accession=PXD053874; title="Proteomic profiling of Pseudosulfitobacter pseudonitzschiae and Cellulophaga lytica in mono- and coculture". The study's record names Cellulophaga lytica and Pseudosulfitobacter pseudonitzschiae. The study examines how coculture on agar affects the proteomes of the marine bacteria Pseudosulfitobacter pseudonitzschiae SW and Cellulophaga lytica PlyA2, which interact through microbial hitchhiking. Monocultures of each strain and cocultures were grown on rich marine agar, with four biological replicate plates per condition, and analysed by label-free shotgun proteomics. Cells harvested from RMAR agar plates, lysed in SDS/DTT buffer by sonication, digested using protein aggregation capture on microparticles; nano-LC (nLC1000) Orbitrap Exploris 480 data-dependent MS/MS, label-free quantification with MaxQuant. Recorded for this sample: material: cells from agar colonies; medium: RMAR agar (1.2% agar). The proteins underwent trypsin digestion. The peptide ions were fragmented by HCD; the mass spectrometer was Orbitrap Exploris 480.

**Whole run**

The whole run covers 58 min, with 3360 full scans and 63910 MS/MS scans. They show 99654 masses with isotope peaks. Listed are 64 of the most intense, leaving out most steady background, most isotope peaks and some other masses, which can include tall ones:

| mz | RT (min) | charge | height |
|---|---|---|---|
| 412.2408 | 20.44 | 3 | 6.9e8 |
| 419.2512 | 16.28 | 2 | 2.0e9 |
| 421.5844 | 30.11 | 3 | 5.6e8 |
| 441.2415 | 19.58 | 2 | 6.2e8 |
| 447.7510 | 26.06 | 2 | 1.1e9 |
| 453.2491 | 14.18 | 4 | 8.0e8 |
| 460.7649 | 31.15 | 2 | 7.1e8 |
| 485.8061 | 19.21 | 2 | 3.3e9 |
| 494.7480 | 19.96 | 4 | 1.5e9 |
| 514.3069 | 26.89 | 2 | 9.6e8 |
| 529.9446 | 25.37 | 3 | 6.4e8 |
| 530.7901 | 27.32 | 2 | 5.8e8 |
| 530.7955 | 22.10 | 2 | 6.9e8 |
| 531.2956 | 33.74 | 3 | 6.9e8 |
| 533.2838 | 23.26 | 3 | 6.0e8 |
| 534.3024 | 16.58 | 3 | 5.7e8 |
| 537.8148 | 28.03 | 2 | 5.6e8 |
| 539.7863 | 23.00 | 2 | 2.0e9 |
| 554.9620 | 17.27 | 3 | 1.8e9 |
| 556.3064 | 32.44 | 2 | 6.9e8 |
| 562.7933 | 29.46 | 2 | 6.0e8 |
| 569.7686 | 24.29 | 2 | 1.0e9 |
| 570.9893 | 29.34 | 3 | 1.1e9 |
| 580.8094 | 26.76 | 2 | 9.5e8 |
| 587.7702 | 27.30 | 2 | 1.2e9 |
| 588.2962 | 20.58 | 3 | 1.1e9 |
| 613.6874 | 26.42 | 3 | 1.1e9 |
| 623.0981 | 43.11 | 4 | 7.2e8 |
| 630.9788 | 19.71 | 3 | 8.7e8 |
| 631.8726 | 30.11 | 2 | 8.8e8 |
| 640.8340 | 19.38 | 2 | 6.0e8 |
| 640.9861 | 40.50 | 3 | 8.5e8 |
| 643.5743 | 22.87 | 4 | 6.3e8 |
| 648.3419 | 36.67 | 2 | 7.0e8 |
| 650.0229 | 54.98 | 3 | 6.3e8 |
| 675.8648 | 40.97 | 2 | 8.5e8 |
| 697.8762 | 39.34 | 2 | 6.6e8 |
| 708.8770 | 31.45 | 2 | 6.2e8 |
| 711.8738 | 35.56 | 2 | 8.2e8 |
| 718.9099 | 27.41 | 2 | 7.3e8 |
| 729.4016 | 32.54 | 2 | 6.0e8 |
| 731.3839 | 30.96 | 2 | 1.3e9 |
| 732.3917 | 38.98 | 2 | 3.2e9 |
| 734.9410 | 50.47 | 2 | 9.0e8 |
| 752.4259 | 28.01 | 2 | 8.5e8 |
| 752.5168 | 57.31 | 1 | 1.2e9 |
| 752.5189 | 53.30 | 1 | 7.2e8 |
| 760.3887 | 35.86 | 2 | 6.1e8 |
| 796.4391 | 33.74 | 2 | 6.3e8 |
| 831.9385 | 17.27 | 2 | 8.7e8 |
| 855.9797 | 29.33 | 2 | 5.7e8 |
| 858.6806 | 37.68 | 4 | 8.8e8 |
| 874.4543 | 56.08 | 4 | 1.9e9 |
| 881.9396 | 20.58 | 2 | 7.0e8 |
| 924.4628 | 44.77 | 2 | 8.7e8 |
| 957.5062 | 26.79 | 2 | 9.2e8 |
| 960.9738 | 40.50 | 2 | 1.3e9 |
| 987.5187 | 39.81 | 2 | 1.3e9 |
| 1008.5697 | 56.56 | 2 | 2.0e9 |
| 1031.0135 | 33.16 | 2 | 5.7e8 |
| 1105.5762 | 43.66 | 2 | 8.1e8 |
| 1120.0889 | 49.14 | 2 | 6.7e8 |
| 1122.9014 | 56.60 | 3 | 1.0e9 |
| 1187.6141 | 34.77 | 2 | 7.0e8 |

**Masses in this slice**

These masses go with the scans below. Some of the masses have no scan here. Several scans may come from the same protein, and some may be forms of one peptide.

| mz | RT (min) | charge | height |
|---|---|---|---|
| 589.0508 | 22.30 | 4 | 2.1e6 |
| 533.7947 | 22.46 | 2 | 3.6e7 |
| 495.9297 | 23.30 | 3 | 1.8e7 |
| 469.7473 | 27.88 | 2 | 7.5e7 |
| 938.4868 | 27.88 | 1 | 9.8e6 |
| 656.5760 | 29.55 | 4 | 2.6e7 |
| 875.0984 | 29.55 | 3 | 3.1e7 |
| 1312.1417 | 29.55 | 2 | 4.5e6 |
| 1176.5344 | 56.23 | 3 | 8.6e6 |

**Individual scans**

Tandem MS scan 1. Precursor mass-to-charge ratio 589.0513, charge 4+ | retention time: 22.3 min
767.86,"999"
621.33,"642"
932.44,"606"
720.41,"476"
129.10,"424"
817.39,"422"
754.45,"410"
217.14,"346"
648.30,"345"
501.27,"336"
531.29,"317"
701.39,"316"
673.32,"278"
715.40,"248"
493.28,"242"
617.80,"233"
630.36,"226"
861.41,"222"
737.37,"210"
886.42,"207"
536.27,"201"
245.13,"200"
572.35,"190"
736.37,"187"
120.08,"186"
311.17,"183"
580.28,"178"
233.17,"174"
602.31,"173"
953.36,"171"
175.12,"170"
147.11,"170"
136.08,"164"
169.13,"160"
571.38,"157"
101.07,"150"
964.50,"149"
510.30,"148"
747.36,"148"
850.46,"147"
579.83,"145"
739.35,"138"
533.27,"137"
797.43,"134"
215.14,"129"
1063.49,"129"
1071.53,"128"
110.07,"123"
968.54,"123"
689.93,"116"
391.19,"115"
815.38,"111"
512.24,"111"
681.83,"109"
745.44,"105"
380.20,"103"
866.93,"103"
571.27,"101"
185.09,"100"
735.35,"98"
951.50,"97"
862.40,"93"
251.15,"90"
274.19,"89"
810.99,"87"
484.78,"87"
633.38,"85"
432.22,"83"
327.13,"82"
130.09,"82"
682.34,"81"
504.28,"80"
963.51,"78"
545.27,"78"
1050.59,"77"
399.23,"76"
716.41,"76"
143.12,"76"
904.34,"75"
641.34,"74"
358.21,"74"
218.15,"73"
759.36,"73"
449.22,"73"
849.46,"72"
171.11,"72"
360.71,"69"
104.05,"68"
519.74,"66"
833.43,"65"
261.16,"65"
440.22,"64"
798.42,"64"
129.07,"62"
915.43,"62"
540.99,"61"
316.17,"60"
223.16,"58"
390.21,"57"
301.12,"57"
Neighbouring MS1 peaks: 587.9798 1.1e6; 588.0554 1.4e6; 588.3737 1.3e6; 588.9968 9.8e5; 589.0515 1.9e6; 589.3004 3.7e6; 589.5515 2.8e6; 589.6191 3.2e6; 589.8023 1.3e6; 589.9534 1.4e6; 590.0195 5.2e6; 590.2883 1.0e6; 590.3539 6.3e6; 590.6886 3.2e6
Peak labels:
y1	175.12
y3	391.19
y4	504.28
y5	641.34
y6	815.38
y7	886.42
y9	1071.53
y9++	536.27
y10++	617.80
y11++	681.83
y12++	739.35
y13++	767.86
y13+++	512.24
y14++	817.39
y14+++	545.27
y15++	866.93
b2	251.15
b3	380.20
b4	493.28
b5	621.33
b5++	311.17
b6	720.41
b6++	360.71
y11-NH3++	673.32
y13-NH3++	759.36
a2	223.16
internal-GDQ	301.12
imm(Q)	101.07
imm(H)	110.07
imm(Y)	136.08
Candidate peptides:
1) HIEIQVVGDQYGKAC[+71.0371]HLSER (probable, 90%)
From: Biotin carboxylase (Celly_1266, F0RGR5)
Looks chimeric with: MNKEGYDDIAVVQER [z=3] - y3 432.22, y4 531.29, y5 630.36, y6 701.39

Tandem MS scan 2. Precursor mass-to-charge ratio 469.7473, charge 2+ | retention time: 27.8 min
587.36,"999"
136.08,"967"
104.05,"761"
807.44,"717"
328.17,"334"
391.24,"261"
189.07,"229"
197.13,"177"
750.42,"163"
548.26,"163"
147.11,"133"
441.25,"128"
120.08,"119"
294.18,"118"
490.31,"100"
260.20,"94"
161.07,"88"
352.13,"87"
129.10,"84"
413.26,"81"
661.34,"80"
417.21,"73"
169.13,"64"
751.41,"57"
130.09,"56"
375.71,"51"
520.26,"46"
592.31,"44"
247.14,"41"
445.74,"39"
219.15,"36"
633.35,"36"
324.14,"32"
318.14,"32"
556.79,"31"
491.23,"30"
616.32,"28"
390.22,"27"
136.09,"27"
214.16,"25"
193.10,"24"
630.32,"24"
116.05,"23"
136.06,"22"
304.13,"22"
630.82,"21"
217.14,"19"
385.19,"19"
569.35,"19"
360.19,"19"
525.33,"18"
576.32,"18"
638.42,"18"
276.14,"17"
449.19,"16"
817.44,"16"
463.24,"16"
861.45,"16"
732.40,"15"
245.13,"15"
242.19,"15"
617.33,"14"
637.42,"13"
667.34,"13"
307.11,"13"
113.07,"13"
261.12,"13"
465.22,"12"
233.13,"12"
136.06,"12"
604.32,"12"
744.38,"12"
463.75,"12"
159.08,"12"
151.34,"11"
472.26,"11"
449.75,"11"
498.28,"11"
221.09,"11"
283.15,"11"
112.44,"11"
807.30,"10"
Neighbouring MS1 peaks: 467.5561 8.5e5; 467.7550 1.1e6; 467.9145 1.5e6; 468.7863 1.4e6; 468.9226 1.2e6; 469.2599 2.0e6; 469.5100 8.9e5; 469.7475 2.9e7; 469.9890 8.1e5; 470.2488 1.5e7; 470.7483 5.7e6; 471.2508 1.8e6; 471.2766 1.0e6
Peak labels:
y1	147.11
y2	260.20
y3	391.24
y4	490.31
y5	587.36
y5++	294.18
y6	750.42
y6++	375.71
y7	807.44
b2	189.07
b3	352.13
b5	548.26
y1-H2O	129.10
y1-NH3	130.09
y2-H2O	242.19
a2	161.07
a3	324.14
a5	520.26
internal-PV-CO	169.13
internal-GY-CO	193.10
internal-PV	197.13
internal-MI-CO	217.14
internal-GY	221.09
internal-YP-CO	233.13
internal-MI	245.13
internal-YP	261.12
internal-GYP	318.14
internal-PVM	328.17
internal-YPV	360.19
internal-GYPV	417.21
internal-PVMI	441.25
internal-YPVM	491.23
imm(M)	104.05
imm(Y)	136.08
Candidate peptides:
1) MGYPVMIK (confident, 99%)
From: Biotin carboxylase (Celly_1266, F0RGR5)

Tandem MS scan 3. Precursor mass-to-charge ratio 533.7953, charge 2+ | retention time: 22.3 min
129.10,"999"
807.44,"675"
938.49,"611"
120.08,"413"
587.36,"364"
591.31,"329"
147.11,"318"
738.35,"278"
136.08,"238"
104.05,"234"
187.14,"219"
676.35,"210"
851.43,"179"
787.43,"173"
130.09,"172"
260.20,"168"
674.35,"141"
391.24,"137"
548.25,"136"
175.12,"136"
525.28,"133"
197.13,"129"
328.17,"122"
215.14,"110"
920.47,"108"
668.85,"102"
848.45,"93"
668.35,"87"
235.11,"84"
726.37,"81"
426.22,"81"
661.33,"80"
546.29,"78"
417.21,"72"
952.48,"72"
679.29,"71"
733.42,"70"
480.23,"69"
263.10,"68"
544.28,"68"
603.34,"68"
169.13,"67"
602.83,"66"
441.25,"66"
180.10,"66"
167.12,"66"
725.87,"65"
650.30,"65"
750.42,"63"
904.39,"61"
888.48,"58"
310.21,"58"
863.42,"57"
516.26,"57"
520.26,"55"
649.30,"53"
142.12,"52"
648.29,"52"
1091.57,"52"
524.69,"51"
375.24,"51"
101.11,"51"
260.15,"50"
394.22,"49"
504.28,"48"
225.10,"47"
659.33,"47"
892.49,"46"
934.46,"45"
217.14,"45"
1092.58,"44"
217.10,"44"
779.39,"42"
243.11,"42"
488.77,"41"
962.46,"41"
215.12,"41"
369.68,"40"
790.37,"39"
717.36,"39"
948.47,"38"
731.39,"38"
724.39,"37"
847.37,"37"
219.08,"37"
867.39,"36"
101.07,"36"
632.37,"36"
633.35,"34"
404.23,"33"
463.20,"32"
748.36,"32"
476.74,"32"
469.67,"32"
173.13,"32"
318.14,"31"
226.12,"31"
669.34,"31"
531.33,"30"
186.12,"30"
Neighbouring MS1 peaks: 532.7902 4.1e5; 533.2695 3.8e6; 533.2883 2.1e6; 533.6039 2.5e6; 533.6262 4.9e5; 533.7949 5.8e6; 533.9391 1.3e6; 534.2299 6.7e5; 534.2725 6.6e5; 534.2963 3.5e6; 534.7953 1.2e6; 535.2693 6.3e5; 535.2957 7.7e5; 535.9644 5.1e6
Relative to scan 2, the neutral mass is about 128.10 Da heavier. Shared peaks include scan 2's y1, y2, y3, y5, y6 and y7. Shifted by that mass: that scan's b3 to 480.23 (b4 here), b5 to 676.35 (b6 here).
Peak labels:
y1	147.11
y2	260.20
y3	391.24
y5	587.36
y6	750.42
y7	807.44
y7++	404.23
y8	938.49
b2	260.15
b4	480.23
b6	676.35
b8	920.47
y1-H2O	129.10
y1-NH3	130.09
b2-NH3	243.11
b4-NH3	463.20
b6-NH3	659.33
b7-NH3	790.37
a1	101.11
a8	892.49
prec-NH3++	525.28
internal-GYP	318.14
internal-PVM	328.17
internal-GYPV	417.21
internal-PVMI	441.25
imm(M)	104.05
imm(Y)	136.08
Candidate peptides:
1) KMGYPVMIK (confident, 99%)
From: Biotin carboxylase (Celly_1266, F0RGR5)

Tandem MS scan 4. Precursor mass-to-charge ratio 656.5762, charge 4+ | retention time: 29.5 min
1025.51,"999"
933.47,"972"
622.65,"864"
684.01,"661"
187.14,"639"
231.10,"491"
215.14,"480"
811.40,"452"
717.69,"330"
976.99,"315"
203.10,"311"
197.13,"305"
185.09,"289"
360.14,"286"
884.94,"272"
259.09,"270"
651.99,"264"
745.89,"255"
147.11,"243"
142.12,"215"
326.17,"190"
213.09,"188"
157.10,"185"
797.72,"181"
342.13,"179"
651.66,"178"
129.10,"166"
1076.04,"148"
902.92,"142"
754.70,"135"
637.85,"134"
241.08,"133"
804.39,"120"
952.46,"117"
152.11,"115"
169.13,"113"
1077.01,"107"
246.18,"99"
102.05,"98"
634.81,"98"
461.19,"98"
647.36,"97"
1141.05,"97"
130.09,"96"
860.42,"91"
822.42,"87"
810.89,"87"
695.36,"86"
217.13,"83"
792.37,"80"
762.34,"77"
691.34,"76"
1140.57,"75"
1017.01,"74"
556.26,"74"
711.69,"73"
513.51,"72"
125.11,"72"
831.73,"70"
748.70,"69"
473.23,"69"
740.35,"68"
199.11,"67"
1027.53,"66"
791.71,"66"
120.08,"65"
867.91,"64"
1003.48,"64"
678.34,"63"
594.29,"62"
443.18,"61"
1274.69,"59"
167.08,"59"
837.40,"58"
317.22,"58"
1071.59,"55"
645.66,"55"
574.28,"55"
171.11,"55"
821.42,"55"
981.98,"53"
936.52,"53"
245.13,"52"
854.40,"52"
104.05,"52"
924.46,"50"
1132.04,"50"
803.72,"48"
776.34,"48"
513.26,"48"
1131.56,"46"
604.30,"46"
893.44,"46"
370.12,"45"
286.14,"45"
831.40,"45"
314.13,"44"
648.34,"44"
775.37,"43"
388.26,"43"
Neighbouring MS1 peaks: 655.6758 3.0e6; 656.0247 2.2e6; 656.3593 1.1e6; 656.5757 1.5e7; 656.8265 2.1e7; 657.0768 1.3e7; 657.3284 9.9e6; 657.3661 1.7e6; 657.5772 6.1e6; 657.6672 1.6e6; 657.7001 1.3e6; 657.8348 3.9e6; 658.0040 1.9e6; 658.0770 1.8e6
Peak labels:
y1	147.11
y2	246.18
y3	317.22
y4	388.26
y7	647.36
y12	1274.69
y12++	637.85
y13++	695.36
y14++	745.89
y15++	811.40
y16++	884.94
y17++	933.47
y17+++	622.65
y18++	976.99
y18+++	651.66
y19++	1025.51
y19+++	684.01
y20++	1076.04
y20+++	717.69
y22+++	803.72
y23+++	837.40
b2	215.14
b4	473.23
y1-H2O	129.10
y1-NH3	130.09
y17-H2O++	924.46
y19-NH3++	1017.01
y21-H2O++	1131.56
y21-NH3++	1132.04
b2-H2O	197.13
b3-H2O	326.17
b5-H2O	556.26
b7-H2O	740.35
a2	187.14
internal-PS-CO	157.10
internal-PS-H2O	167.08
internal-AV	171.11
internal-PS	185.09
internal-TP	199.11
internal-TE-CO	203.10
internal-TE-H2O	213.09
internal-PF-CO	217.13
internal-TE	231.10
internal-EE-H2O	241.08
internal-PF	245.13
internal-EE	259.09
internal-TPS	286.14
internal-TEE-H2O	342.13
internal-TEE	360.14
internal-TEET	461.19
imm(E)	102.05
imm(M)	104.05
imm(F)	120.08
Candidate peptides:
1) LTEETPSPFMTDKLRDDMGAAAVK (confident, 99%)
From: Biotin carboxylase (Celly_1266, F0RGR5)

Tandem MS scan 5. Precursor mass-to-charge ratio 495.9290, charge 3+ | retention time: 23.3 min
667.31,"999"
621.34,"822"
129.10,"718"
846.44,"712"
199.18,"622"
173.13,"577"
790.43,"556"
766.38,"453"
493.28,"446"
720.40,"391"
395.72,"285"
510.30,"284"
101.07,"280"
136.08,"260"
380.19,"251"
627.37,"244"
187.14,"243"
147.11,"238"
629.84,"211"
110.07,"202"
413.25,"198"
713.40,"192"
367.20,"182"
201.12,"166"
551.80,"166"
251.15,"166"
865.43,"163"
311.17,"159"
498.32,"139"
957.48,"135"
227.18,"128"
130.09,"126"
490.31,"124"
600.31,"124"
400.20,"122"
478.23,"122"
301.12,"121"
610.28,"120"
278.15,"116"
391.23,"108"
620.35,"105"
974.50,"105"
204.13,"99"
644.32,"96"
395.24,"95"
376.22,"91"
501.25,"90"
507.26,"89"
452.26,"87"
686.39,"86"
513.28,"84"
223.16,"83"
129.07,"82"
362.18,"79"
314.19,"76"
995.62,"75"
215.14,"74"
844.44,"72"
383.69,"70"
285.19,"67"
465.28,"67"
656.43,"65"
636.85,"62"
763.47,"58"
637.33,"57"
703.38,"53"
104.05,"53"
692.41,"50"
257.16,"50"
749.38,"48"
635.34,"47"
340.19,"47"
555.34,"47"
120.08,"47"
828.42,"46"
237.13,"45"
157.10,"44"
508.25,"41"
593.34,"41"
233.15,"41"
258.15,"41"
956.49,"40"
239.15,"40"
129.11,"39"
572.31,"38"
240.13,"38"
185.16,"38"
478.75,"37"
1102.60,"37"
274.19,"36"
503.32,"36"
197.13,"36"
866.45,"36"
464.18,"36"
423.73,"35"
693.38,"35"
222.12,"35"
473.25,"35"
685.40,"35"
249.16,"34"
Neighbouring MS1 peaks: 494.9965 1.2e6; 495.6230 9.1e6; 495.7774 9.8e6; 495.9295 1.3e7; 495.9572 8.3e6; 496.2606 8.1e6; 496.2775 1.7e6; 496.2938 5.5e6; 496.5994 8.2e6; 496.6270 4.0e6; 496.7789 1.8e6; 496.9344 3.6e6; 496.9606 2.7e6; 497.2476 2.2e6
Relative to scan 1, this peptide measures about 867.41 Da lighter. Recurring here: that scan's b2, b3, b4, b5, b5++ and b6. Moved by the same mass, divided by the ion's charge: that scan's y14++ to 383.69 (y7++ here).
Peak labels:
y1	147.11
y2	204.13
y3	367.20
y5	610.28
y6	667.31
y7	766.38
y7++	383.69
b2	251.15
b3	380.19
b4	493.28
b5	621.34
b5++	311.17
b6	720.40
y1-H2O	129.10
y1-NH3	130.09
y4-NH3	478.23
b3-H2O	362.18
b6-NH3	703.38
b9-NH3	974.50
a2	223.16
a4	465.28
a5	593.34
a6	692.41
internal-GDQ	301.12
internal-GDQY	464.18
imm(Q)	101.07
imm(H)	110.07
imm(Y)	136.08
Candidate peptides:
1) HIEIQVVGDQYGK (confident, 99%)
From: Biotin carboxylase (Celly_1266, F0RGR5)
Looks chimeric with: SLYHVLMK [z=2] - b2 201.12, y2 278.15, y3 391.23, y4 490.31, b4 501.25, b5 600.31, y5 627.37, b6 713.40, y6 790.43, b7 844.44

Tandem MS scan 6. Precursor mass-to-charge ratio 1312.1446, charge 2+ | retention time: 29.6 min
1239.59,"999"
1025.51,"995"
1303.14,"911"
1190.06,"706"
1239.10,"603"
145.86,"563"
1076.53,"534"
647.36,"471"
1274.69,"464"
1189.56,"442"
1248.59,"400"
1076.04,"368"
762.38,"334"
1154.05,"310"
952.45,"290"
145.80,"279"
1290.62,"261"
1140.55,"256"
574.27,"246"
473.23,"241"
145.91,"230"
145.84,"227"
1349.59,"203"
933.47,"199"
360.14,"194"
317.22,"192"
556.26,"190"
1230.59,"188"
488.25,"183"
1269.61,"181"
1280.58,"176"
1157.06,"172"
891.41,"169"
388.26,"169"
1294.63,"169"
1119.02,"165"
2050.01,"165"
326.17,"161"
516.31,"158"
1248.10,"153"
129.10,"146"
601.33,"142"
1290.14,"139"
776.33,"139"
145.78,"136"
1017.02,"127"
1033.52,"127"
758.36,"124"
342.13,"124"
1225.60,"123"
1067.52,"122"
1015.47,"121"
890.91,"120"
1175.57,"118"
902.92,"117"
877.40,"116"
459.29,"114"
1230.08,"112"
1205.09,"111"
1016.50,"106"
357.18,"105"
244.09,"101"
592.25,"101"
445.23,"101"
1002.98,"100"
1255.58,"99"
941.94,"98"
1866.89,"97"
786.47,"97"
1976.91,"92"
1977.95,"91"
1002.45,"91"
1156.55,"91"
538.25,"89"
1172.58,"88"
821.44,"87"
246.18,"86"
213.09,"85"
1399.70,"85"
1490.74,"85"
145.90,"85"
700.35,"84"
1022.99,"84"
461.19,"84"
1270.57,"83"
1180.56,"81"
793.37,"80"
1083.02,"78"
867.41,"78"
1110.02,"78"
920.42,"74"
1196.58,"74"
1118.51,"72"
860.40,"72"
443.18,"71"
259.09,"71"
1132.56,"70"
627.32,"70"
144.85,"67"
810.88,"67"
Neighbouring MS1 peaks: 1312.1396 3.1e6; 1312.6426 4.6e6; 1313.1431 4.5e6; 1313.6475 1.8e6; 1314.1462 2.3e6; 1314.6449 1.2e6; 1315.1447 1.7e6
The same neutral mass as scan 4, in a different charge state and at about the same time. The peaks in common include scan 4's y2, y3, y4, y7, y12, y17++, y19++ and y20++.
Peak labels:
y2	246.18
y3	317.22
y4	388.26
y5	459.29
y6	516.31
y7	647.36
y8	762.38
y9	877.40
y10	1033.52
y12	1274.69
y14	1490.74
y17++	933.47
y19	2050.01
y19++	1025.51
y20++	1076.04
y21++	1140.55
y22++	1205.09
y23++	1255.58
b4	473.23
b5	574.27
b7	758.36
b12	1349.59
b17	1976.91
b19++	1083.02
b20++	1118.51
b21++	1154.05
b22++	1189.56
b23++	1239.10
y1-H2O	129.10
y10-NH3	1016.50
y20-NH3++	1067.52
y22-NH3++	1196.58
b3-H2O	326.17
b5-H2O	556.26
b20-NH3++	1110.02
b22-H2O++	1180.56
b23-H2O++	1230.08
b23-NH3++	1230.59
a4	445.23
prec-H2O++	1303.14
internal-EE	259.09
internal-TEE-H2O	342.13
internal-TEE	360.14
internal-TEET	461.19
internal-PFMTD	592.25
b20++ isotope	1119.02
b22++ isotope	1190.06
b23++ isotope	1239.59
Candidate peptides:
1) LTEETPSPFMTDKLRDDMGAAAVK (confident, 99%)
From: Biotin carboxylase (Celly_1266, F0RGR5)

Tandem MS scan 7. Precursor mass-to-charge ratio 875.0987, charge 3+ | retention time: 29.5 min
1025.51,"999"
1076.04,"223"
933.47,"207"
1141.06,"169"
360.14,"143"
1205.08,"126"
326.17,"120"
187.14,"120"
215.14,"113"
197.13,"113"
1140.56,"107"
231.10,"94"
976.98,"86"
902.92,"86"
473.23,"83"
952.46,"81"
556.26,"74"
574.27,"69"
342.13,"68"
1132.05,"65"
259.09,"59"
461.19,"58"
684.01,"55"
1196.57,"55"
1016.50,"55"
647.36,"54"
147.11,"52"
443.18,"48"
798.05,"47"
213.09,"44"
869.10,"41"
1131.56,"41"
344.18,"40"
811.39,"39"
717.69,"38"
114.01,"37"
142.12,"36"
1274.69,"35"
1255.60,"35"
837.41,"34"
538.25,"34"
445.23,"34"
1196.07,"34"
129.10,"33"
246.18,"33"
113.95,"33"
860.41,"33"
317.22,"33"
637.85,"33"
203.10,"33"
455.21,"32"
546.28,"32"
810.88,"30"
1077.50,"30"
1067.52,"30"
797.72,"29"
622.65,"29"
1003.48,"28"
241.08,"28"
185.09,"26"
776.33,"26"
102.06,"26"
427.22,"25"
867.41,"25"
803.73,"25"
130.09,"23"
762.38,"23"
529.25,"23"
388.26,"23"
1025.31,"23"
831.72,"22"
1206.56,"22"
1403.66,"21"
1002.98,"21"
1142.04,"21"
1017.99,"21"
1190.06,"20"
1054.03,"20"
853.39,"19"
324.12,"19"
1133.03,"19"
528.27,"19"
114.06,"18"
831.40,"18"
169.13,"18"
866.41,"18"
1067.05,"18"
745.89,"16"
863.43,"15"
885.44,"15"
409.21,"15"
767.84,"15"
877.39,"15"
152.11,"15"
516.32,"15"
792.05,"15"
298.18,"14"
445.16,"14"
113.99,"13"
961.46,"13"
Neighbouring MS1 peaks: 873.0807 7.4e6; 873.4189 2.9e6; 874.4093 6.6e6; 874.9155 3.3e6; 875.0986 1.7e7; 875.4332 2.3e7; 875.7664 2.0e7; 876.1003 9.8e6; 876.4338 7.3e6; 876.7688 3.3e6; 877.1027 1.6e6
The same neutral mass as scan 6, at another charge and at about the same time. Shared peaks include scan 6's y8, y12, y17++, y19++, y20++, y21++, y22++ and y23++.
Peak labels:
y1	147.11
y2	246.18
y3	317.22
y4	388.26
y6	516.32
y7	647.36
y8	762.38
y12	1274.69
y12++	637.85
y14++	745.89
y17++	933.47
y18++	976.98
y19++	1025.51
y20++	1076.04
y21++	1140.56
y22++	1205.08
y23++	1255.60
b2	215.14
b3	344.18
b4	473.23
b5	574.27
y1-H2O	129.10
y1-NH3	130.09
y19-H2O++	1016.50
y20-NH3++	1067.52
y21-H2O++	1131.56
y21-NH3++	1132.05
y22-H2O++	1196.07
y22-NH3++	1196.57
b2-H2O	197.13
b3-H2O	326.17
b4-H2O	455.21
b5-H2O	556.26
b8-H2O	837.41
a2	187.14
a4	445.23
a5	546.28
prec-H2O+++	869.10
internal-PS	185.09
internal-TE-CO	203.10
internal-TE-H2O	213.09
internal-TE	231.10
internal-EE-H2O	241.08
internal-EE	259.09
internal-TEE-H2O	342.13
internal-TEE	360.14
internal-TEET	461.19
imm(E)	102.06
y21++ isotope	1141.06
Candidate peptides:
1) LTEETPSPFMTDKLRDDMGAAAVK (confident, 99%)
From: Biotin carboxylase (Celly_1266, F0RGR5)

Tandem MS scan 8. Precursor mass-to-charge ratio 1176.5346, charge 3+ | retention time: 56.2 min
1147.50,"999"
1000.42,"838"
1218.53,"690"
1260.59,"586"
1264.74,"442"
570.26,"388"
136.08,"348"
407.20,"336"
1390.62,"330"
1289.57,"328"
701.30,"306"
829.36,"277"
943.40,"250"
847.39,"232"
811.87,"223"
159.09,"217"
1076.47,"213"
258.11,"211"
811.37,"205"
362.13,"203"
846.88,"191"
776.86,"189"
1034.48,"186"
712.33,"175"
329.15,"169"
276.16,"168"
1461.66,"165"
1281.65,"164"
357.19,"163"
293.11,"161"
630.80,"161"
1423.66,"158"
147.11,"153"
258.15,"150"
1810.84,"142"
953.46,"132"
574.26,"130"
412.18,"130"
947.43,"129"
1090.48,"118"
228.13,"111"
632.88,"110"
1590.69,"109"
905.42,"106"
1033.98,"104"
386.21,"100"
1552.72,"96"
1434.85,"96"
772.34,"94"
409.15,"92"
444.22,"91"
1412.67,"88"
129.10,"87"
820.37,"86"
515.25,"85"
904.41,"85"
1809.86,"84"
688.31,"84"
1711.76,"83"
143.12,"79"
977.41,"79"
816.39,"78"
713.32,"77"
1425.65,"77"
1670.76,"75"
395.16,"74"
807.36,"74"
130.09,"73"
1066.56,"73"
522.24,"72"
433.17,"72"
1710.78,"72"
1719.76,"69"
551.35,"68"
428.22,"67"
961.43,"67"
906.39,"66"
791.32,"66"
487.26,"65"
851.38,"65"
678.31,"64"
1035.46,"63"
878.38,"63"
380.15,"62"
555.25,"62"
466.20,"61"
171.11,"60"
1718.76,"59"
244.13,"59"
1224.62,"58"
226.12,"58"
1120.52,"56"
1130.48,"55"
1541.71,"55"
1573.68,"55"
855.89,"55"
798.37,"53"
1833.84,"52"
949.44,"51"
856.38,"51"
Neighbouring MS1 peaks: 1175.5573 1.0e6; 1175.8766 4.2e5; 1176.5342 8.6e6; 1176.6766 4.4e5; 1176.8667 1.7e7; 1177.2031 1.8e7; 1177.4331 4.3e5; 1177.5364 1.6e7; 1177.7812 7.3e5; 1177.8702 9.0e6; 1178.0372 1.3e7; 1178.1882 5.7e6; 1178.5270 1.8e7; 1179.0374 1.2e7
Peak labels:
y1	147.11
y2	276.16
y3	407.20
y4	570.26
y5	701.30
y6	772.34
y7	829.36
y8	943.40
y9	1000.42
y11	1218.53
y12	1289.57
y13	1390.62
y14	1461.66
y15	1590.69
y16	1718.76
b2	171.11
b4	444.22
b7	816.39
b8	947.43
b9	1076.47
b10	1147.50
b10++	574.26
b11	1260.59
b11++	630.80
b12	1423.66
b12++	712.33
b13	1552.72
b13++	776.86
b14++	820.37
b15	1710.78
b15++	855.89
b16	1809.86
b16++	905.42
b18++	1033.98
y1-H2O	129.10
y1-NH3	130.09
y2-H2O	258.15
y15-NH3	1573.68
y16-NH3++	851.38
y31-H2O++	1719.76
b5-H2O	555.25
b7-H2O	798.37
b10-NH3	1130.48
b14-H2O++	811.37
b14-NH3++	811.87
b15-H2O++	846.88
b15-NH3++	847.39
a2	143.12
internal-VQ	228.13
internal-DK	244.13
internal-QE	258.11
internal-YE	293.11
internal-QEA	329.15
internal-YES-H2O	362.13
internal-YES	380.15
internal-AVQE	428.22
imm(Y)	136.08
imm(W)	159.09
b18++ isotope	1034.48
Candidate peptides:
1) AVWSEDKMEALYESAVQEATAAFGNGAMYMEK (confident, 99%)
From: Biotin carboxylase (Celly_1266, F0RGR5)

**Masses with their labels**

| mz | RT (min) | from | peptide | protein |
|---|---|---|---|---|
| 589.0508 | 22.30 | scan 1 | HIEIQVVGDQYGKAC[+71.0371]HLSER | Biotin carboxylase (F0RGR5) |
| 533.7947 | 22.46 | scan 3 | KMGYPVMIK | Biotin carboxylase (F0RGR5) |
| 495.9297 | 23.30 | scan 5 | HIEIQVVGDQYGK | Biotin carboxylase (F0RGR5) |
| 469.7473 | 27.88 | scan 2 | MGYPVMIK | Biotin carboxylase (F0RGR5) |
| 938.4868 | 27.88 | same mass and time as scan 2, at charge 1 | MGYPVMIK | Biotin carboxylase (F0RGR5) |
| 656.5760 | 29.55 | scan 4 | LTEETPSPFMTDKLRDDMGAAAVK | Biotin carboxylase (F0RGR5) |
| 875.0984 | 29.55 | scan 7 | LTEETPSPFMTDKLRDDMGAAAVK | Biotin carboxylase (F0RGR5) |
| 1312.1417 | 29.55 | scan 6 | LTEETPSPFMTDKLRDDMGAAAVK | Biotin carboxylase (F0RGR5) |
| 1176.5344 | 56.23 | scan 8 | AVWSEDKMEALYESAVQEATAAFGNGAMYMEK | Biotin carboxylase (F0RGR5) |

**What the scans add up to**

- Scans 1, 2, 3, 4, 5, 6, 7 and 8: 6 peptides of Biotin carboxylase (Celly_1266, F0RGR5). These scans cover residues 150-158, 170-201, 208-227 and 238-261 of its 451 residues.